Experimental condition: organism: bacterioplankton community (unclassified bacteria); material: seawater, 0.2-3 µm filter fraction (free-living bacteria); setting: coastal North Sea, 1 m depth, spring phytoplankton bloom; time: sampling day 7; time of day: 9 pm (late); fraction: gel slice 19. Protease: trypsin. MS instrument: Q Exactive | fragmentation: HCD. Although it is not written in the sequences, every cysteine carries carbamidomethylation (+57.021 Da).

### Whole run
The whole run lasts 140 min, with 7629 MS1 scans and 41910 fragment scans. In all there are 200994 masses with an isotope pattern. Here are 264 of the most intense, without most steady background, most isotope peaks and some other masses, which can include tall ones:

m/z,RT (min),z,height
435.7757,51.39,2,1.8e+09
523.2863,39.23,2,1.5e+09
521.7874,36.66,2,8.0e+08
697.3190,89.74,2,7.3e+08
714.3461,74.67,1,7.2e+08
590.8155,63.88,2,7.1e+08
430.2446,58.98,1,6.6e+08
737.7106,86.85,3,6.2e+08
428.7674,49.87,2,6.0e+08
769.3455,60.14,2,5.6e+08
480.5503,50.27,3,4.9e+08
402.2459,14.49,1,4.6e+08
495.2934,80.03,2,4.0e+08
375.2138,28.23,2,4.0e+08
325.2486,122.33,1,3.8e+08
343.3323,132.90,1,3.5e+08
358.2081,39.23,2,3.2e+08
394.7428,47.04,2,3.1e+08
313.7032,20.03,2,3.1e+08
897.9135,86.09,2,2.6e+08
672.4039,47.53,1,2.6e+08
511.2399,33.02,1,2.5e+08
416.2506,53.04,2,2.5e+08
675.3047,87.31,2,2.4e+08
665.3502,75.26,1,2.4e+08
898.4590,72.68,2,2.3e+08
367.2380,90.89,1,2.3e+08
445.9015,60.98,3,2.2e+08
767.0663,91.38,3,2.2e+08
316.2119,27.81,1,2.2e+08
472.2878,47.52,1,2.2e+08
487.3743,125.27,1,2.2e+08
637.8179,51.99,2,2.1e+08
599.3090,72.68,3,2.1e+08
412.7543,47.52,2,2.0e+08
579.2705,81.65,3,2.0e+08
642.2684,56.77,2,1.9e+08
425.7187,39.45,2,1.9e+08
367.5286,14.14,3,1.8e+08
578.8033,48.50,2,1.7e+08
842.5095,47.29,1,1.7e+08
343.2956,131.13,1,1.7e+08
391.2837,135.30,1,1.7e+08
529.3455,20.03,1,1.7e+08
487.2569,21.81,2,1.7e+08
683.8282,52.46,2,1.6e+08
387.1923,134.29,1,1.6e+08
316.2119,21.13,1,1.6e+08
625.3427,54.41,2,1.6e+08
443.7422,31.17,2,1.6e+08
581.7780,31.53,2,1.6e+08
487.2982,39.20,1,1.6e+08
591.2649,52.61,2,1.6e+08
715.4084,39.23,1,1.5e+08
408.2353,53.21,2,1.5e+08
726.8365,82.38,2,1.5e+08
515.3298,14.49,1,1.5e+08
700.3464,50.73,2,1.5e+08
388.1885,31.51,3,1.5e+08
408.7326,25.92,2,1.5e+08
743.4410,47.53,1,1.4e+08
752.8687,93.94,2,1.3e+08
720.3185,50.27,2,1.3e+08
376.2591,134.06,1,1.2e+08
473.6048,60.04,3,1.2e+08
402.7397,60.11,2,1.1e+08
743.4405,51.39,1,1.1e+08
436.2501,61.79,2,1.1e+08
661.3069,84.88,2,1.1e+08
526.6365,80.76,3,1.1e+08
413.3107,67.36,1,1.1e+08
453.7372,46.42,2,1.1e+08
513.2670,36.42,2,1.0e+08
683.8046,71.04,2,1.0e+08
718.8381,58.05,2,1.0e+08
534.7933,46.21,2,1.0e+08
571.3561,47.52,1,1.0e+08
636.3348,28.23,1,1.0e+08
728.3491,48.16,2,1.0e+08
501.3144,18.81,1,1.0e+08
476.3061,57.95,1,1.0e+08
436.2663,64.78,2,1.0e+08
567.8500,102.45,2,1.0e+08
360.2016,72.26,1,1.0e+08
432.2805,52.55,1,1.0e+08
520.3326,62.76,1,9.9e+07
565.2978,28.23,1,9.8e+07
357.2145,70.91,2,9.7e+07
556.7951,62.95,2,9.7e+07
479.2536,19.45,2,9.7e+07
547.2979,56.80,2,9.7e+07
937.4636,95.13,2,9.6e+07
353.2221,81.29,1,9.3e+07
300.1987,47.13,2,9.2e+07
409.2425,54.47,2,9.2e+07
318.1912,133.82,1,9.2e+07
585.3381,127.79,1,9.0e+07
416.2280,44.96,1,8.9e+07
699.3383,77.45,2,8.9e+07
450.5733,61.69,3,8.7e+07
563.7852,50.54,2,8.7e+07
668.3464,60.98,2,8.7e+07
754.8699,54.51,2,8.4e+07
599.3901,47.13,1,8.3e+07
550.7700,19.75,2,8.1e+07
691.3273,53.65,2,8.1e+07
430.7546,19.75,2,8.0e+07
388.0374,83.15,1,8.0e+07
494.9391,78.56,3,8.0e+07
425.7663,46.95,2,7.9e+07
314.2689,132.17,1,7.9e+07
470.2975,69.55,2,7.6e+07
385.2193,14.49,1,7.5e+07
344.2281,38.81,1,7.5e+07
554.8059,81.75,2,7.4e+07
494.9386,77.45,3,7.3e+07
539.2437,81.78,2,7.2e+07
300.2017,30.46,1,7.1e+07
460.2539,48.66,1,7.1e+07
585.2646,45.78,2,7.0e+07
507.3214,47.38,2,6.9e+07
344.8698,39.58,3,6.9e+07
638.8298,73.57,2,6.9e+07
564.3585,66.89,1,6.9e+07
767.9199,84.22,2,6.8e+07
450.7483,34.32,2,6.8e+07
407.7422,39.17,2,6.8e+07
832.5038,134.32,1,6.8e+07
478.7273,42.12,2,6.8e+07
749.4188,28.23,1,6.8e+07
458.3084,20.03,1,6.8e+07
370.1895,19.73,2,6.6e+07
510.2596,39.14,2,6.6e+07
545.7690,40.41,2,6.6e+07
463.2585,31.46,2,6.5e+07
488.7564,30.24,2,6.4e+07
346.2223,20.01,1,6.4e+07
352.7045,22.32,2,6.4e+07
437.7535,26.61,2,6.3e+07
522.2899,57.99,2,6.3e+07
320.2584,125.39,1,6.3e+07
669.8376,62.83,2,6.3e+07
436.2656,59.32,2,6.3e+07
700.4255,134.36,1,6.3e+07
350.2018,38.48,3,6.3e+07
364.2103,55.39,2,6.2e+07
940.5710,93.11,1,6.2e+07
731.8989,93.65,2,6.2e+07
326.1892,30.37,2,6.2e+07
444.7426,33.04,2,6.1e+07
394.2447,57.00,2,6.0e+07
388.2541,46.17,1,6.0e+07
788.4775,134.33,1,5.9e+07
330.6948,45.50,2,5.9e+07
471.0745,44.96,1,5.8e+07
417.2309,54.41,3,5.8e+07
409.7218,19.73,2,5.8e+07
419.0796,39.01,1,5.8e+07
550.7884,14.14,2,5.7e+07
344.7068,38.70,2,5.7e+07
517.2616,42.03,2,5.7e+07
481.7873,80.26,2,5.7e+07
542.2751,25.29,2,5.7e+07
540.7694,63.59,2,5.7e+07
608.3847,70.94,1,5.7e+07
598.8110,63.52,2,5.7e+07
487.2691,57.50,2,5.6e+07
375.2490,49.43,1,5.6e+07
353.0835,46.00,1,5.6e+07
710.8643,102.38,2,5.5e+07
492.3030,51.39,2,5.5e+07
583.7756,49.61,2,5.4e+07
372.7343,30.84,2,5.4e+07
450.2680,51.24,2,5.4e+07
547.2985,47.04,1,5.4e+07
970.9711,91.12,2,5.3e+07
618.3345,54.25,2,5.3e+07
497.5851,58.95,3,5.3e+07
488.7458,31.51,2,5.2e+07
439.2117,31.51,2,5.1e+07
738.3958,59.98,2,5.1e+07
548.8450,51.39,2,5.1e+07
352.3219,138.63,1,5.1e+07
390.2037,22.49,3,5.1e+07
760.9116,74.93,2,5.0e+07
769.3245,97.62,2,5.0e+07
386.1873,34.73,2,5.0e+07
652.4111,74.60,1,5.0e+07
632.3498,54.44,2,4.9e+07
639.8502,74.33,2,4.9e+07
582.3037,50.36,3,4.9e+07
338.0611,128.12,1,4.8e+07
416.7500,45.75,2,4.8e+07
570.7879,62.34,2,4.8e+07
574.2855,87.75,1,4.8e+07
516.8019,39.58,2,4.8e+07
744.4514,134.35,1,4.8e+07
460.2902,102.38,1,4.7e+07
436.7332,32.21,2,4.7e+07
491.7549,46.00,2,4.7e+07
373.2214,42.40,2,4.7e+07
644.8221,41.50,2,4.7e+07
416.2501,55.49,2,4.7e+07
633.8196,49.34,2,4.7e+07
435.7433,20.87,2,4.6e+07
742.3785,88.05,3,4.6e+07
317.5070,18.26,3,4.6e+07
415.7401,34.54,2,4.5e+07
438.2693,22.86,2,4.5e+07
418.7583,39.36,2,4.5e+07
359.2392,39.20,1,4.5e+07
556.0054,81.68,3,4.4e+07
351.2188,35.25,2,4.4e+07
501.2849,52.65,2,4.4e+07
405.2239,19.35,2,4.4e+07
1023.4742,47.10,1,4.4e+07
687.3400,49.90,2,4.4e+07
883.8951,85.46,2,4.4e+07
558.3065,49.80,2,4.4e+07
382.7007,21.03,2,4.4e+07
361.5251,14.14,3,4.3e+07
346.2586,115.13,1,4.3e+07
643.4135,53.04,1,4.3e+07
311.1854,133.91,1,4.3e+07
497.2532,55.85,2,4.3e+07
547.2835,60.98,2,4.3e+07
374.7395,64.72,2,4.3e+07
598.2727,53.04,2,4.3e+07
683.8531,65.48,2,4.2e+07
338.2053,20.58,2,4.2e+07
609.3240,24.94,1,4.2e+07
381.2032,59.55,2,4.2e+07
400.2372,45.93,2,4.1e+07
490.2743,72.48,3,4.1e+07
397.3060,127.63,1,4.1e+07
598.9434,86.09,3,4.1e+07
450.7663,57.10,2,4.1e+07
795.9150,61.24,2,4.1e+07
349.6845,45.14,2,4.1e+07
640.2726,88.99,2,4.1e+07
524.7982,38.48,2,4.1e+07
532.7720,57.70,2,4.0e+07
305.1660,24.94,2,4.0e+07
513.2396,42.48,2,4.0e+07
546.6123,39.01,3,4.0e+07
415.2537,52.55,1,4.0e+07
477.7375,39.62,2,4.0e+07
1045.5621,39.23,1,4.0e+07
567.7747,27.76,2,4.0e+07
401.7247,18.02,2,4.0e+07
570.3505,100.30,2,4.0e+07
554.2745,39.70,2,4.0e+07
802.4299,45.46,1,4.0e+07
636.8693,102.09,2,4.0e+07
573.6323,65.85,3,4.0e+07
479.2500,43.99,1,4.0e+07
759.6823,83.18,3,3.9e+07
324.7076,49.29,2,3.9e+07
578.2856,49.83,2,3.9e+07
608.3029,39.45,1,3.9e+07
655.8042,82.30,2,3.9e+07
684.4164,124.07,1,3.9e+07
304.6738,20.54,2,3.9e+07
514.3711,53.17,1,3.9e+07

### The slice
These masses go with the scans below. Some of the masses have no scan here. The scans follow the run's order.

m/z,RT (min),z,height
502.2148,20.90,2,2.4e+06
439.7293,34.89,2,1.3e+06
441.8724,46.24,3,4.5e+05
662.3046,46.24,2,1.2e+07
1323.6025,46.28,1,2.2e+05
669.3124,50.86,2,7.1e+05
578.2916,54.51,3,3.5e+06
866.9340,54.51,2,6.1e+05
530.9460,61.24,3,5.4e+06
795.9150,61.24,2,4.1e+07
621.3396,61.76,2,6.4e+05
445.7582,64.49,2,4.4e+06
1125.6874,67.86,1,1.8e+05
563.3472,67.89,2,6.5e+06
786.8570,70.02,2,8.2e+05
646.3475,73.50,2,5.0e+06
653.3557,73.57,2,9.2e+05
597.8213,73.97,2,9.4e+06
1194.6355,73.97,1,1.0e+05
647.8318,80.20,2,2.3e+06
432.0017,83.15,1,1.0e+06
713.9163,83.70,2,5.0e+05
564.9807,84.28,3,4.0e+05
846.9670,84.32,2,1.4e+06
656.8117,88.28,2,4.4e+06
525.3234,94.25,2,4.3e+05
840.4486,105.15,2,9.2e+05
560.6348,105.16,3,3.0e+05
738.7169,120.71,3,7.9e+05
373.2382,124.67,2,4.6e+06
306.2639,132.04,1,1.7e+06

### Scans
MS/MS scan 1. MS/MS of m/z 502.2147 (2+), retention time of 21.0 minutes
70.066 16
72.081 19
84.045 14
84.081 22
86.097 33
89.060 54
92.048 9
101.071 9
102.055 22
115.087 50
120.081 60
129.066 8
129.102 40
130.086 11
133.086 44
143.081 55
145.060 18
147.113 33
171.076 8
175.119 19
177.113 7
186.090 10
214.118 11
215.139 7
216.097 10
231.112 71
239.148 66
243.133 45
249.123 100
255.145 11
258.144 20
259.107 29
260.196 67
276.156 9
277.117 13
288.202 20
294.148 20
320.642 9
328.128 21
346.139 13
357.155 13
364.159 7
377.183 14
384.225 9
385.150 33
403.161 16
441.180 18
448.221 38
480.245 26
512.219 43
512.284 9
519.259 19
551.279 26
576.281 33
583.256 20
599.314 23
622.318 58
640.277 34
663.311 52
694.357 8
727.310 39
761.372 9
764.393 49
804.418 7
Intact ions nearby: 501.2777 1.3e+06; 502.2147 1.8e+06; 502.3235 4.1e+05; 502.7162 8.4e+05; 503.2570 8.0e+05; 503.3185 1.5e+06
Best match: TFGDAAM[Oxidation]M[Oxidation]K
Conf.: probable, 90%
Matched peaks: 249.123 b2 | 231.112 b2-H2O | 120.081 immonium F | 512.219 y4 | 129.102 y1-H2O | 448.221 y4-CH4SO | 147.113 y1 | 84.081 immonium K-NH3 | 294.148 y2 | 583.256 y5 | 519.259 y5-CH4SO | 441.180 y3 | 403.161 b4-H2O | 377.183 y3-CH4SO | 277.117 y2-NH3 | 130.086 y1-NH3

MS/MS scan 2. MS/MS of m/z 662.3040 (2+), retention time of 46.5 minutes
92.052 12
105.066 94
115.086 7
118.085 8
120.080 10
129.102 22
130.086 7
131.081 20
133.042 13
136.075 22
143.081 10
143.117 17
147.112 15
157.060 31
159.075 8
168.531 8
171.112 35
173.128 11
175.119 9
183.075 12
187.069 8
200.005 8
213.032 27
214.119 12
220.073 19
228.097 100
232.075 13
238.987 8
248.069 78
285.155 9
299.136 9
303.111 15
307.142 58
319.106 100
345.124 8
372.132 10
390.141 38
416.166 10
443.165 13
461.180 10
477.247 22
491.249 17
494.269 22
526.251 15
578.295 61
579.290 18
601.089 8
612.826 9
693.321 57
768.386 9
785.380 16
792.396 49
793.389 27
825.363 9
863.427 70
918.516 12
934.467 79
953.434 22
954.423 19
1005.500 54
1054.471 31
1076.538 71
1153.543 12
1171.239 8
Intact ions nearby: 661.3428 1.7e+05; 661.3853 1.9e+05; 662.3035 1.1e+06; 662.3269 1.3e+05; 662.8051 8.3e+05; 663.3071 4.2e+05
Best match: SCAAAAVDTGLCK
Conf.: secure, 99%
Matched peaks: 319.106 b3 | 934.467 y9 | 248.069 b2 | 1076.538 y11 | 863.427 y8 | 578.295 y5 | 307.142 y2 | 693.321 y6 | 1005.500 y10 | 792.396 y7 | 390.141 b4 | 171.112 AV internal | 129.102 y1-H2O | 477.247 y4 | 131.081 TG-CO internal | 220.073 a2 | 143.117 AV-CO internal | 303.111 CAA internal | 147.112 y1 | 133.042 immonium C(cam) | 443.165 b5-H2O | 232.075 CA internal | 214.119 AAA internal | 143.081 AA internal | 372.132 b4-H2O | 461.180 b5 | 285.155 AAAA internal | 159.075 TG internal | 115.086 AA-CO internal | 130.086 y1-NH3

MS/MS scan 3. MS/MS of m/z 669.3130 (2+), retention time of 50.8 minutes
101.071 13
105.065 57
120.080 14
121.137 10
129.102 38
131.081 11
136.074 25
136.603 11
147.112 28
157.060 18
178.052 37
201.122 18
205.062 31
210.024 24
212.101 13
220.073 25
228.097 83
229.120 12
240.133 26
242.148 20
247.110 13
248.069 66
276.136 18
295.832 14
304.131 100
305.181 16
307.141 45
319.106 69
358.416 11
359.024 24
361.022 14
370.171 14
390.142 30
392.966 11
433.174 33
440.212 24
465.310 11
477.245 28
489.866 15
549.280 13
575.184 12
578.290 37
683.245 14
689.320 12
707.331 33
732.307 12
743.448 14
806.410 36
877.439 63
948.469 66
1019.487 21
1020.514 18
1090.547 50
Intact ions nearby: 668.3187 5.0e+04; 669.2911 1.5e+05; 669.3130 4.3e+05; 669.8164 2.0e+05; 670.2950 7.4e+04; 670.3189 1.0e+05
Best match: not identified

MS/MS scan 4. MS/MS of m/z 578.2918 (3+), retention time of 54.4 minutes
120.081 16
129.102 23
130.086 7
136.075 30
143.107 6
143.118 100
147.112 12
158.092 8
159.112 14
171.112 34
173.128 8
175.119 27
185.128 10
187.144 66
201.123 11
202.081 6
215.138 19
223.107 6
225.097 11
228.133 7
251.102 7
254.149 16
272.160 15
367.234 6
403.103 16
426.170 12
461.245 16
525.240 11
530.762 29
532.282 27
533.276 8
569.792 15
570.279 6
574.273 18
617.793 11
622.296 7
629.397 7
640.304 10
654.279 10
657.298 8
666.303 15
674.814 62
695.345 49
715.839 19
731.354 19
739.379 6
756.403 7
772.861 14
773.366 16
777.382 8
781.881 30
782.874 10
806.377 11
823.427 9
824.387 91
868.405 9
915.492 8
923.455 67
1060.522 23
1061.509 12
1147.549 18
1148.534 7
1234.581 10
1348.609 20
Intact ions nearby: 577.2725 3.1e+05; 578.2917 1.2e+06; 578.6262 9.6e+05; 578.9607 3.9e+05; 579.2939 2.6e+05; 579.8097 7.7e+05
Best match: GITINSSHVEYATANR
Conf.: secure, 99%
Matched peaks: 143.118 a2 | 824.387 y7 | 923.455 y8 | 187.144 IT-CO internal | 674.814 y12++ | 695.345 y6 | 171.112 b2 | 136.075 immonium Y | 781.881 y14++ | 530.762 y9++ | 175.119 y1 | 532.282 y5 | 1060.522 y9 | 1348.609 y12 | 215.138 IT internal | 731.354 y13++ | 574.273 y10++ | 1147.549 y10 | 773.366 y14-NH3++ | 254.149 b3-H2O | 461.245 y4 | 666.303 y12-NH3++ | 272.160 b3 | 426.170 NSSH internal | 617.793 y11++ | 806.377 y7-H2O | 225.097 SH internal | 1234.581 y11 | 158.092 y1-NH3 | 228.133 IN internal | 367.234 b4-H2O | 202.081 NS internal

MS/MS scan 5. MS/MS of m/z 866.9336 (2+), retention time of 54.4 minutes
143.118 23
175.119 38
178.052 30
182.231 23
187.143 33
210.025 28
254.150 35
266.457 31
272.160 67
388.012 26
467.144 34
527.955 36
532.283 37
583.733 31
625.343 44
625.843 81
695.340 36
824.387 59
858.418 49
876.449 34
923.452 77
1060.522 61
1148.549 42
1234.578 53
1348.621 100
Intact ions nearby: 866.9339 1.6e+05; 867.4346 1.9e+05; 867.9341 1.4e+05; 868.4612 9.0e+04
The same neutral mass as scan 4, in a different charge state and at about the same time. Shared peaks include scan 4's y1, y5, y6, y7, y8, y9, y11 and y12.
Best match: GITINSSHVEYATANR
Conf.: secure, 99%
Matched peaks: 1348.621 y12 | 923.452 y8 | 272.160 b3 | 1060.522 y9 | 824.387 y7 | 1234.578 y11 | 858.418 parent-NH3++ | 175.119 y1 | 532.283 y5 | 695.340 y6 | 254.150 b3-H2O | 143.118 a2

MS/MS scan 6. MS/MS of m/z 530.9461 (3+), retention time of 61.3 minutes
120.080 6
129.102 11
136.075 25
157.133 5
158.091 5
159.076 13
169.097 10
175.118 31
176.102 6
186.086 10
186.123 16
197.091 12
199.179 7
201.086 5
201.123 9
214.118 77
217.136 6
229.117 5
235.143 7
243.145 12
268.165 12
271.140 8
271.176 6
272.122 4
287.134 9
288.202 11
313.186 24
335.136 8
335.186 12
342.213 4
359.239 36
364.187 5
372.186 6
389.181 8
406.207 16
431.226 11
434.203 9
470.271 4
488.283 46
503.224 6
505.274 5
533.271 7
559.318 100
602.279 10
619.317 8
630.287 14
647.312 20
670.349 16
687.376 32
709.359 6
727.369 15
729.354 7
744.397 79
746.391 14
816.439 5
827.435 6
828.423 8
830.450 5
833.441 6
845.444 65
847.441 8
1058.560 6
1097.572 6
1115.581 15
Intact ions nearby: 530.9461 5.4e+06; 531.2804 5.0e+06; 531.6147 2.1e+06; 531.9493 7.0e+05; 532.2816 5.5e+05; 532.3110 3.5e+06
Best match: VNVYGGGVTGQAEAIR
Conf.: secure, 99%
Matched peaks: 559.318 y5 | 744.397 y7 | 214.118 b2 | 845.444 y8 | 488.283 y4 | 359.239 y3 | 687.376 y6 | 175.118 y1 | 136.075 immonium Y | 313.186 b3 | 647.312 b7 | 186.123 a2 | 670.349 y6-NH3 | 727.369 y7-NH3 | 1115.581 y12 | 630.287 b7-NH3 | 159.076 TG internal | 335.186 y6-H2O++ | 197.091 b2-NH3 | 288.202 y2 | 186.086 GQ internal | 201.123 VT internal | 434.203 NVYG internal | 287.134 TGQ internal | 271.140 GGGV internal | 828.423 y8-NH3 | 619.317 a7 | 335.136 YGGG internal | 729.354 b8-NH3 | 533.271 b5 | 827.435 y8-H2O | 1058.560 y11 | 271.176 y2-NH3 | 1097.572 y12-H2O | 364.187 y7-NH3++ | 201.086 AE internal | 505.274 a5 | 158.091 y1-NH3 | 470.271 y4-H2O | 272.122 AEA internal | 342.213 y3-NH3

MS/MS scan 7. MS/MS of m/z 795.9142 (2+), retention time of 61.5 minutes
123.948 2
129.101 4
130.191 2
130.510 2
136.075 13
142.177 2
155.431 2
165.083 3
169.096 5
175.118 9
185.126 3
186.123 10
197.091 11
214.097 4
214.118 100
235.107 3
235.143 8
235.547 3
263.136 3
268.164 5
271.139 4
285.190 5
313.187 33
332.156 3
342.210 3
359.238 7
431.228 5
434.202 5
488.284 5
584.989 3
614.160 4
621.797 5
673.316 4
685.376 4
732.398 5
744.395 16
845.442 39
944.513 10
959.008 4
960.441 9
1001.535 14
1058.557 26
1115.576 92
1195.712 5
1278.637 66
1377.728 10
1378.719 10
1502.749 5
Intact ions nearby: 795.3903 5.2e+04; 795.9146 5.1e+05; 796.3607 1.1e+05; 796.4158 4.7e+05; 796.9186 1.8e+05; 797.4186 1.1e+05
The same neutral mass as scan 6, at another charge and at about the same time. Recurring here: scan 6's b3, y1, y3, y4, y7, y8, y11 and y12.
Best match: VNVYGGGVTGQAEAIR
Conf.: secure, 99%
Matched peaks: 214.118 b2 | 1115.576 y12 | 1278.637 y13 | 845.442 y8 | 313.187 b3 | 1058.557 y11 | 744.395 y7 | 1001.535 y10 | 136.075 immonium Y | 197.091 b2-NH3 | 186.123 a2 | 944.513 y9 | 175.118 y1 | 235.143 VY-CO internal | 359.238 y3 | 434.202 NVYG internal | 285.190 a3 | 488.284 y4 | 271.139 GGGV internal | 342.210 y3-NH3 | 263.136 VY internal | 185.126 AI internal

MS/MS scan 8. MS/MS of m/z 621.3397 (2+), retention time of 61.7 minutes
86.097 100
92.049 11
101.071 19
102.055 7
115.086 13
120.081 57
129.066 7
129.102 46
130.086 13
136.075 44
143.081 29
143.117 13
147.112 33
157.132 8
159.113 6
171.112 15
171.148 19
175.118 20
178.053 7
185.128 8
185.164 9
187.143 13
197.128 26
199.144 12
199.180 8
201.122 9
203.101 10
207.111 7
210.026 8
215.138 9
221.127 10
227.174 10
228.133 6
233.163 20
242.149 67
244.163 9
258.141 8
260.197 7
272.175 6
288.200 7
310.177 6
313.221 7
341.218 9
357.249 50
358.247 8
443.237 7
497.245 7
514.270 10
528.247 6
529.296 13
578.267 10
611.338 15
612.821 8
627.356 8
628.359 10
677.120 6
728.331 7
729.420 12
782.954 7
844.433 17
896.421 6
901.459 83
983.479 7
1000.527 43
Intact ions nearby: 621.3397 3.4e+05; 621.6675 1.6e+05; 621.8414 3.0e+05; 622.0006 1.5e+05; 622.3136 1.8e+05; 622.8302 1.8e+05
Best match: AAVVGDTVGDPLK
Conf.: secure, 99%
Matched peaks: 86.097 immonium L/I | 901.459 y9 | 242.149 b3 | 357.249 y3 | 129.102 y1-H2O | 1000.527 y10 | 147.112 y1 | 143.081 b2 | 171.148 VV-CO internal | 844.433 y8 | 171.112 AV internal | 611.338 y6-NH3 | 115.086 a2 | 143.117 AV-CO internal | 130.086 y1-NH3 | 529.296 y5 | 199.144 VV internal | 729.420 y7 | 628.359 y6 | 341.218 b4 | 201.122 TV internal | 612.821 parent-NH3++ | 313.221 a4 | 260.197 y2

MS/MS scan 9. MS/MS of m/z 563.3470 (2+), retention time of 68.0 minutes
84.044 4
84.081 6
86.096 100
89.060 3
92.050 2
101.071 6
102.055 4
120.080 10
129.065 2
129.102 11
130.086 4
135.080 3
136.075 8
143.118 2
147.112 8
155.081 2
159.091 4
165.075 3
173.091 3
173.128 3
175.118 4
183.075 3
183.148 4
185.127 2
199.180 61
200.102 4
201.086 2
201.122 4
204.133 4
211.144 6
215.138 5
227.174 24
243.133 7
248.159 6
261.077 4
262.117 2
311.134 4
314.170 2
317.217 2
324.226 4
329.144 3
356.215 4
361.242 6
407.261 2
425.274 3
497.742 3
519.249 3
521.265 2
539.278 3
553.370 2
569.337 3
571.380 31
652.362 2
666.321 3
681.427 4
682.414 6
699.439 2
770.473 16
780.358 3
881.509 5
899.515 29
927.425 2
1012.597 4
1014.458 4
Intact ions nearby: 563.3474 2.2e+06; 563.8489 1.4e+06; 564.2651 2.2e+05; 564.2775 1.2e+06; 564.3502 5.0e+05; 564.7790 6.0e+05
Best match: LLEAQPLLTK
Conf.: secure, 99%
Matched peaks: 86.096 immonium L/I | 199.180 a2 | 571.380 y5 | 899.515 y8 | 227.174 b2 | 770.473 y7 | 129.102 y1-H2O | 147.112 y1 | 243.133 LE internal | 361.242 y3 | 84.081 immonium K-NH3 | 211.144 PL internal | 101.071 immonium Q | 248.159 y2 | 682.414 y6-NH3 | 881.509 y8-H2O | 215.138 LT internal | 1012.597 y9 | 311.134 EAQ-H2O internal | 130.086 y1-NH3 | 324.226 PLL internal | 200.102 AQ internal | 102.055 immonium E | 356.215 b3 | 681.427 y6-H2O | 84.044 immonium E-H2O | 183.148 PL-CO internal | 183.075 EA-H2O internal | 173.091 EA-CO internal | 329.144 EAQ internal | 425.274 PLLT internal | 699.439 y6 | 314.170 LEA internal | 553.370 y5-H2O | 201.086 EA internal | 652.362 b6

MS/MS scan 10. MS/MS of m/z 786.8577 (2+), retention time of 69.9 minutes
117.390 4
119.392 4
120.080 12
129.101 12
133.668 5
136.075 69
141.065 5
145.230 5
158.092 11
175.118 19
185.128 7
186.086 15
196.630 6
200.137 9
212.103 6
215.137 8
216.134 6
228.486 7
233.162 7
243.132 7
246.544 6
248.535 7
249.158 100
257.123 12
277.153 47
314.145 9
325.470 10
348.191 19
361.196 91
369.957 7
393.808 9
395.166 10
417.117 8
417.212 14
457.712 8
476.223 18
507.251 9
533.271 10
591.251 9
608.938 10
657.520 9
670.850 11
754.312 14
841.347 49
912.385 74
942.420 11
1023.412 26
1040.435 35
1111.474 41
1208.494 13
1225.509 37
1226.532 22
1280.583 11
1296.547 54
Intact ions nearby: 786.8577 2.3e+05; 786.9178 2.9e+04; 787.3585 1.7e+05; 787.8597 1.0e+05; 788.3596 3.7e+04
Best match: YLANAQASYDDWR
Conf.: secure, 99%
Matched peaks: 249.158 a2 | 361.196 y2 | 912.385 y7 | 136.075 immonium Y | 1296.547 y11 | 841.347 y6 | 277.153 b2 | 1111.474 y9 | 1225.509 y10 | 1040.435 y8 | 1023.412 y8-NH3 | 175.118 y1 | 348.191 b3 | 476.223 y3 | 186.086 AN internal | 754.312 y5 | 1208.494 y10-NH3 | 257.123 ANA internal | 158.092 y1-NH3 | 533.271 b5 | 591.251 y4 | 314.145 NAQ internal | 185.128 LA internal

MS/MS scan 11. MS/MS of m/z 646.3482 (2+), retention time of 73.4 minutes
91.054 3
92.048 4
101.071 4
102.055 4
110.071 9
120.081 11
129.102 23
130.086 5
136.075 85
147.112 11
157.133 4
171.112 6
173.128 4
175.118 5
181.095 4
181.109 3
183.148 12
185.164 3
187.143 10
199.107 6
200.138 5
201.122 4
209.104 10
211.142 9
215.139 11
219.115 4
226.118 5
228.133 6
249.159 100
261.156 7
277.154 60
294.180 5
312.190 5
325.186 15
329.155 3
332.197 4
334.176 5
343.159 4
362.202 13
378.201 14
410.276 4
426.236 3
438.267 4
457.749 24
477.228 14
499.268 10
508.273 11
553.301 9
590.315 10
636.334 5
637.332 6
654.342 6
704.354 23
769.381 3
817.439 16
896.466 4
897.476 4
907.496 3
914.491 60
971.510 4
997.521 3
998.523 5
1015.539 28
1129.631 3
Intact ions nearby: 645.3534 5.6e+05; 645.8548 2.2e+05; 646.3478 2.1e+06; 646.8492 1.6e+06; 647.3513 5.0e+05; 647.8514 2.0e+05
Best match: YLTPLNIDTNK
Conf.: secure, 99%
Matched peaks: 249.159 a2 | 136.075 immonium Y | 914.491 y8 | 277.154 b2 | 1015.539 y9 | 457.749 y8++ | 129.102 y1-H2O | 704.354 y6 | 817.439 y7 | 325.186 PLN internal | 378.201 b3 | 477.228 y4 | 362.202 y3 | 183.148 PL-CO internal | 215.139 LT internal | 147.112 y1 | 508.273 y9++ | 499.268 y9-H2O++ | 187.143 LT-CO internal | 590.315 y5 | 211.142 PL internal | 261.156 y2 | 654.342 PLNIDT internal | 199.107 TP internal | 171.112 TP-CO internal | 228.133 LN internal | 294.180 LTP-H2O internal | 200.138 LN-CO internal | 312.190 LTP internal | 130.086 y1-NH3 | 343.159 NID internal | 181.095 TP-H2O internal | 438.267 PLNI internal | 997.521 y9-H2O | 426.236 TPLN internal

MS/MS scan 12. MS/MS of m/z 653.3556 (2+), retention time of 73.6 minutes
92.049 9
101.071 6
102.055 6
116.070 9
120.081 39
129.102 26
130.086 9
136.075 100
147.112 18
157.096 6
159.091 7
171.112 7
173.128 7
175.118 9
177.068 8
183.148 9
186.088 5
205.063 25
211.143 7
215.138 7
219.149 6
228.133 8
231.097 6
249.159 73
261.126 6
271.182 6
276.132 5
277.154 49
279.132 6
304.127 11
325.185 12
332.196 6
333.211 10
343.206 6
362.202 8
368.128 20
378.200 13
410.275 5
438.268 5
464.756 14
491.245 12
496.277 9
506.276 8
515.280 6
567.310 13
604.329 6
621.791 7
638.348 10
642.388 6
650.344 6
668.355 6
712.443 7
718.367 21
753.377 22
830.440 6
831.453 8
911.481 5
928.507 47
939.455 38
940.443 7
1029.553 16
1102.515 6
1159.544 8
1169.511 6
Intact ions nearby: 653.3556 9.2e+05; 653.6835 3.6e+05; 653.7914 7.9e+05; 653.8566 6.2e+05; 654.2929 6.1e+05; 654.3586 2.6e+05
Best match: unidentified

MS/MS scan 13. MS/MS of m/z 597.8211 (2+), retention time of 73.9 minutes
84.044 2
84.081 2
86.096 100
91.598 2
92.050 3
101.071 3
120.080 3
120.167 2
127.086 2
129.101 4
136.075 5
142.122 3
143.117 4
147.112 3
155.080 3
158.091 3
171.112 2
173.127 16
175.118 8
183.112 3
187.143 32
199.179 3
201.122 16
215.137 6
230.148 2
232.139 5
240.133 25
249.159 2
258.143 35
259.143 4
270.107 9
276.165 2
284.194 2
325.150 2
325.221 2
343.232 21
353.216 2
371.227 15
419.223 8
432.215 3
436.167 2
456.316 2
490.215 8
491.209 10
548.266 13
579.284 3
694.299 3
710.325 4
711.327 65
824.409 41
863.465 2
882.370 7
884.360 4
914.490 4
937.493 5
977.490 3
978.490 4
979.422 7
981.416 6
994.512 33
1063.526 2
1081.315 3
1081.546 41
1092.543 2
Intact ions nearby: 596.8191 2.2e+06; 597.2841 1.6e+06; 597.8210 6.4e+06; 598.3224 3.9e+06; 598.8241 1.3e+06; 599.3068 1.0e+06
Best match: ISGLIYEE[Methyl]TR
Conf.: probable, 90%
Matched peaks: 86.096 immonium L/I | 711.327 y5 | 824.409 y6 | 1081.546 y9 | 258.143 b3 | 994.512 y8 | 240.133 b3-H2O | 343.232 a4 | 201.122 b2 | 173.127 a2 | 371.227 b4 | 548.266 y4 | 175.118 y1 | 419.223 y3 | 937.493 y7 | 136.075 immonium Y | 143.117 GL-CO internal | 183.112 b2-H2O | 694.299 y5-NH3 | 977.490 y8-NH3 | 158.091 y1-NH3 | 171.112 GL internal | 276.165 y2 | 436.167 YEE[Methyl] internal | 284.194 GLI internal | 84.044 immonium E-H2O | 353.216 b4-H2O | 230.148 a3

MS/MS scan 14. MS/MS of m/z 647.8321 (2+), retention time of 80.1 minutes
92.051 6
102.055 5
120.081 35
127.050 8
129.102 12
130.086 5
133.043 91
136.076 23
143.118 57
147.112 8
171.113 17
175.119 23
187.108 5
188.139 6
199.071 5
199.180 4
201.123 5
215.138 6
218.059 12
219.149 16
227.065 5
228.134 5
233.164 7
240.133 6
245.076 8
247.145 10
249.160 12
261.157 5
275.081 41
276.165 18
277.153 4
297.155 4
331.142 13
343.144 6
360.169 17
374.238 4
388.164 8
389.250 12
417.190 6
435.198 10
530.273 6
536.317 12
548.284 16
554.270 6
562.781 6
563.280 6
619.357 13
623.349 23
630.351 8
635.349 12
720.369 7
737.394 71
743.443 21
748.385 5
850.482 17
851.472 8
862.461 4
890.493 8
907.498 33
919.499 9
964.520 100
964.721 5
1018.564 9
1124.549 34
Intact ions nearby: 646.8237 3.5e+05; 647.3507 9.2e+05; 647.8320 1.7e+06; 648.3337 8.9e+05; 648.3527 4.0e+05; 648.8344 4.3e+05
Best match: GLCGGINTFISR
Conf.: secure, 99%
Matched peaks: 964.520 y9 | 133.043 immonium C(cam) | 737.394 y6 | 143.118 a2 | 275.081 CGG internal | 120.081 immonium F | 1124.549 y10 | 907.498 y8 | 623.349 y5 | 175.119 y1 | 171.113 b2 | 850.482 y7 | 360.169 a4 | 331.142 b3 | 218.059 CG internal | 388.164 b4 | 233.164 FI-CO internal | 720.369 y6-NH3 | 554.270 y10-NH3++ | 563.280 y10++ isotope | 562.781 y10++ | 201.123 IS internal | 228.134 IN internal | 261.157 FI internal

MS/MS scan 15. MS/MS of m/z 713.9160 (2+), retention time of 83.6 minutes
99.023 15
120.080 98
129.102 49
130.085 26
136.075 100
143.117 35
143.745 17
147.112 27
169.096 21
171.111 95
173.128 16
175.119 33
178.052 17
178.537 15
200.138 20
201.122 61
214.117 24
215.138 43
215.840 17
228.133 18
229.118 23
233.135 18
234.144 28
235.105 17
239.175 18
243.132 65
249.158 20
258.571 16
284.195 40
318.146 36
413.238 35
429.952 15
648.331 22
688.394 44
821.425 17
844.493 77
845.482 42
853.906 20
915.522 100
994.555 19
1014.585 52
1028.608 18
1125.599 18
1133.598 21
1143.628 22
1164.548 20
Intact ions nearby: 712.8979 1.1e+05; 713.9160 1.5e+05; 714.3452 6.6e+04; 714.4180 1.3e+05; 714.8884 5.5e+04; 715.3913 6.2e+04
Best match: AVLEVAGVQNVLSK
Conf.: secure, 99%
Matched peaks: 915.522 y9 | 171.111 b2 | 844.493 y8 | 1014.585 y10 | 129.102 y1-H2O | 688.394 y6 | 284.195 b3 | 413.238 b4 | 143.117 a2 | 234.144 y2 | 147.112 y1 | 130.085 y1-NH3 | 1143.628 y11 | 228.133 VAG internal

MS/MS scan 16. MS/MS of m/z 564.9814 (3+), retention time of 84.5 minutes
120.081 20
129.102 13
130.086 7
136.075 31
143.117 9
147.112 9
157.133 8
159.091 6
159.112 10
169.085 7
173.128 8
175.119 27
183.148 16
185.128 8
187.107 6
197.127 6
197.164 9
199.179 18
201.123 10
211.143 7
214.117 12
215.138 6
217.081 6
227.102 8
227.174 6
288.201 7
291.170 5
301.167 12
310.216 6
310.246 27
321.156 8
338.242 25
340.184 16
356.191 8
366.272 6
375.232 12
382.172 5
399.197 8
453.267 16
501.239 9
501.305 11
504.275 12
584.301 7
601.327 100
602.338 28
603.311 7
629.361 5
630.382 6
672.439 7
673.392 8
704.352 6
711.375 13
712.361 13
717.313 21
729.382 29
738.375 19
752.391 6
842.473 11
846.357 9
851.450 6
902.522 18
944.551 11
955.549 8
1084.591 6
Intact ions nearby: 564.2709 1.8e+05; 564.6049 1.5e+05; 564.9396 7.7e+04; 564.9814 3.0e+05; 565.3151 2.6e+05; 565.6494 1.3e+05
Best match: VNGQPIELIQPESLR
Conf.: secure, 99%
Matched peaks: 601.327 y5 | 729.382 y6 | 175.119 y1 | 738.375 b7 | 340.184 PIE internal | 453.267 PIEL internal | 711.375 y6-H2O | 712.361 y6-NH3 | 301.167 y5++ | 375.232 y3 | 214.117 b2 | 504.275 y4 | 842.473 y7 | 399.197 b4 | 955.549 y8 | 356.191 y6-H2O++ | 288.201 y2 | 584.301 y5-NH3 | 1084.591 y9 | 851.450 b8 | 382.172 b4-NH3

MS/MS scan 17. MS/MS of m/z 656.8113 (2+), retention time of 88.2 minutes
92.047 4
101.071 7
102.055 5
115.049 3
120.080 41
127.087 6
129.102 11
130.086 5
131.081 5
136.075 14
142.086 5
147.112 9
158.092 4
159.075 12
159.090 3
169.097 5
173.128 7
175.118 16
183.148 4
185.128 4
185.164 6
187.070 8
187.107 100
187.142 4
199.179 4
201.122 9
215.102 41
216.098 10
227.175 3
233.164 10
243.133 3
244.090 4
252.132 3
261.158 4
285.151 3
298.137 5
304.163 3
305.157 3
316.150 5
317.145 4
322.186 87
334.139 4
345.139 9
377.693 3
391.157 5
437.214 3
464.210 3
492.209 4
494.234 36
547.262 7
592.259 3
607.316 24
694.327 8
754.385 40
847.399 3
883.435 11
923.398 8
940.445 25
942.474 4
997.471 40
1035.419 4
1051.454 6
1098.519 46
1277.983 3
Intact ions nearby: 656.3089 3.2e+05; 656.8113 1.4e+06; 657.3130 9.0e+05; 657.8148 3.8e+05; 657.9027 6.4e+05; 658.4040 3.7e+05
Best match: DVTGGEFIGDFR
Conf.: secure, 99%
Matched peaks: 187.107 a2 | 322.186 y2 | 1098.519 y10 | 120.080 immonium F | 215.102 b2 | 997.471 y9 | 754.385 y6 | 494.234 y4 | 940.445 y8 | 607.316 y5 | 175.118 y1 | 159.075 TG internal | 883.435 y7 | 216.098 TGG internal | 233.164 FI-CO internal | 201.122 VT internal | 345.139 TGGE internal | 187.070 GE internal | 173.128 VT-CO internal | 298.137 b3-H2O | 316.150 b3 | 102.055 immonium E | 131.081 TG-CO internal | 391.157 GGEF internal | 244.090 GGE internal | 261.158 FI internal | 334.139 GEF internal | 158.092 y1-NH3 | 305.157 y2-NH3 | 377.693 y6++ | 437.214 y3 | 115.049 GG internal

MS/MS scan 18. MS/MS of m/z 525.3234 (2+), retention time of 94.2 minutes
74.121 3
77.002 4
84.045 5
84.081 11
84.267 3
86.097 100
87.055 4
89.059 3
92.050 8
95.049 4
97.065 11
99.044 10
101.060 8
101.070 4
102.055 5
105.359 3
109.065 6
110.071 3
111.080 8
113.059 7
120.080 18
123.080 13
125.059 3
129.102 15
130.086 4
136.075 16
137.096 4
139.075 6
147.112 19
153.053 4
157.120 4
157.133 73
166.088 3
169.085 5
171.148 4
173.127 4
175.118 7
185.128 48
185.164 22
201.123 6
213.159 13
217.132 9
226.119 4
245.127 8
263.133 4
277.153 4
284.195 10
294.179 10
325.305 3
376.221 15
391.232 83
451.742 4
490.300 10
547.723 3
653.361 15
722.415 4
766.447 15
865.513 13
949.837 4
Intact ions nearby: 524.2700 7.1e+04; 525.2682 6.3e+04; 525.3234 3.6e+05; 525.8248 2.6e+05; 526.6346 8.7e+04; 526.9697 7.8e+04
Best match: AIVIYVPFK
Conf.: secure, 99%
Matched peaks: 86.097 immonium L/I | 391.232 y3 | 157.133 a2 | 185.128 b2 | 185.164 IV-CO internal | 147.112 y1 | 120.080 immonium F | 136.075 immonium Y | 129.102 y1-H2O | 376.221 VIY internal | 766.447 y6 | 653.361 y5 | 213.159 IV internal | 865.513 y7 | 84.081 immonium K-NH3 | 490.300 y4 | 294.179 y2 | 284.195 b3 | 217.132 PF-CO internal | 245.127 PF internal | 277.153 y2-NH3 | 130.086 y1-NH3

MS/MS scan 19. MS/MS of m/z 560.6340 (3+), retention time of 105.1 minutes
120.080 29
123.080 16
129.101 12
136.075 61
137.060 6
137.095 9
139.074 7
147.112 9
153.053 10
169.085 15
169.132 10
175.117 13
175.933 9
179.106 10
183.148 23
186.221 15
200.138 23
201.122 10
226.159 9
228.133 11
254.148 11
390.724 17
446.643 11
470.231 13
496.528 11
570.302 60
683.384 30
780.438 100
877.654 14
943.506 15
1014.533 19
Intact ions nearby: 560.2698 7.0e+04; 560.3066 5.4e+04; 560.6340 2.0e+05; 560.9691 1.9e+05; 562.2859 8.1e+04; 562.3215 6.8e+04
Best match: NINQPVAYPIFTFR
Conf.: secure, 99%
Matched peaks: 780.438 y6 | 136.075 immonium Y | 570.302 y4 | 683.384 y5 | 120.080 immonium F | 200.138 a2 | 1014.533 y8 | 390.724 y6++ | 943.506 y7 | 470.231 b4 | 175.117 y1 | 228.133 b2

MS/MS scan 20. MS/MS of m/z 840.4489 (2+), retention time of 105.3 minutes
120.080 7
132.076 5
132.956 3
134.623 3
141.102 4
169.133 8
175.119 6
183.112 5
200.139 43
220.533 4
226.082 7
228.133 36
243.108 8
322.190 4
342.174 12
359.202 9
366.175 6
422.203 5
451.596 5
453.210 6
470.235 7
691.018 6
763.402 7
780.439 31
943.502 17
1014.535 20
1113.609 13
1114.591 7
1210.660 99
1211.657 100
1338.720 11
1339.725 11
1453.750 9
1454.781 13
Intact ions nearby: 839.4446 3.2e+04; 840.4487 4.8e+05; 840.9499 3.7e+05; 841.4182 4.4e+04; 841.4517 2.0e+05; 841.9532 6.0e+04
Same neutral mass as scan 19, at another charge and at about the same time. Shared peaks include that scan's b2, b4, y1, y6, y7 and y8.
Best match: NINQPVAYPIFTFR
Conf.: secure, 99%
Matched peaks: 1211.657 y10 isotope | 1210.660 y10 | 200.139 a2 | 228.133 b2 | 780.439 y6 | 1014.535 y8 | 943.502 y7 | 1113.609 y9 | 342.174 b3 | 1339.725 y11 isotope | 1338.720 y11 | 243.108 NQ internal | 120.080 immonium F | 470.235 b4 | 453.210 b4-NH3 | 175.119 y1 | 322.190 y2

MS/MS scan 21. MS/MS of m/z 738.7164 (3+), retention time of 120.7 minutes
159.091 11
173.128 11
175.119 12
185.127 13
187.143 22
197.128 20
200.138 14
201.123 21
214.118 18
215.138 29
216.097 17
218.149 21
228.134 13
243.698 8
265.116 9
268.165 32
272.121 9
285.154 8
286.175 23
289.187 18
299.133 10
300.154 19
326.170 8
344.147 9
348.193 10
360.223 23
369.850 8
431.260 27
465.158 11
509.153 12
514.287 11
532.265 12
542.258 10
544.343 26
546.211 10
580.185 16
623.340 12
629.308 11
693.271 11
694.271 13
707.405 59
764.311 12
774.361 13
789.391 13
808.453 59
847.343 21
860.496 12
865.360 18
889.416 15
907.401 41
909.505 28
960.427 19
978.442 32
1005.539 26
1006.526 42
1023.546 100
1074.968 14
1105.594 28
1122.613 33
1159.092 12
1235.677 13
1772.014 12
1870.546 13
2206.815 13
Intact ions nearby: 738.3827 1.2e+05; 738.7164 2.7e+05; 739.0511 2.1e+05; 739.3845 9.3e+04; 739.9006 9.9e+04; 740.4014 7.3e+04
Best match: no confident match

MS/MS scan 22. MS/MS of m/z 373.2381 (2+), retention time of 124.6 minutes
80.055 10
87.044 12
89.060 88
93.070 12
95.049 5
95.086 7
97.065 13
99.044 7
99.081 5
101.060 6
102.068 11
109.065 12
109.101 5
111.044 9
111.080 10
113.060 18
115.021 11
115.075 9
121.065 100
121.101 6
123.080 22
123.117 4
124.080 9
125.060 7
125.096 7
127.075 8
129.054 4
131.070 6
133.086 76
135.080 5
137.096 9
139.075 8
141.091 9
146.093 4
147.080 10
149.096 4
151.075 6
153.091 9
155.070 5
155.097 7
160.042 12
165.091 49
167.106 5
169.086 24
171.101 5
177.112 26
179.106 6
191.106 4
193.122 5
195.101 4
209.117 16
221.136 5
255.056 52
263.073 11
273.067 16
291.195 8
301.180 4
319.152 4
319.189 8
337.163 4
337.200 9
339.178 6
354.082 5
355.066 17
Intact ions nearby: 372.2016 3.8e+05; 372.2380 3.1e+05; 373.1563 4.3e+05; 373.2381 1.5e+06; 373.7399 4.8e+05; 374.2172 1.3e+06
Best match: none found

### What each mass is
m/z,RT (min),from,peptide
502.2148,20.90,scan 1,TFGDAAM[Oxidation]M[Oxidation]K
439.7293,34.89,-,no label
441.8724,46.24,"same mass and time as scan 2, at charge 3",SCAAAAVDTGLCK
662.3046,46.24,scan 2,SCAAAAVDTGLCK
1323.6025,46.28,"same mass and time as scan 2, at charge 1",SCAAAAVDTGLCK
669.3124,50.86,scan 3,no label
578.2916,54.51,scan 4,GITINSSHVEYATANR
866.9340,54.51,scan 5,GITINSSHVEYATANR
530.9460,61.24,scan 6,VNVYGGGVTGQAEAIR
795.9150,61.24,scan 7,VNVYGGGVTGQAEAIR
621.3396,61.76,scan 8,AAVVGDTVGDPLK
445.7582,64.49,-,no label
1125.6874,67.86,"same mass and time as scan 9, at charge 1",LLEAQPLLTK
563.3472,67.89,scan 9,LLEAQPLLTK
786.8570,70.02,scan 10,YLANAQASYDDWR
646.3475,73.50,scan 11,YLTPLNIDTNK
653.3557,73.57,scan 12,no label
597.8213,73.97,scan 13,ISGLIYEE[Methyl]TR
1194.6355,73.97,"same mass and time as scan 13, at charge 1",ISGLIYEE[Methyl]TR
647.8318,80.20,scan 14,GLCGGINTFISR
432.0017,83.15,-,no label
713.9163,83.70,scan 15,AVLEVAGVQNVLSK
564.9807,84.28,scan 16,VNGQPIELIQPESLR
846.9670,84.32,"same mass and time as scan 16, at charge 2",VNGQPIELIQPESLR
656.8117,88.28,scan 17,DVTGGEFIGDFR
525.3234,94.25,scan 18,AIVIYVPFK
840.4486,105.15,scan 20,NINQPVAYPIFTFR
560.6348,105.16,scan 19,NINQPVAYPIFTFR
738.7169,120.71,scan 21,no label
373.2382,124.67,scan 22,no label
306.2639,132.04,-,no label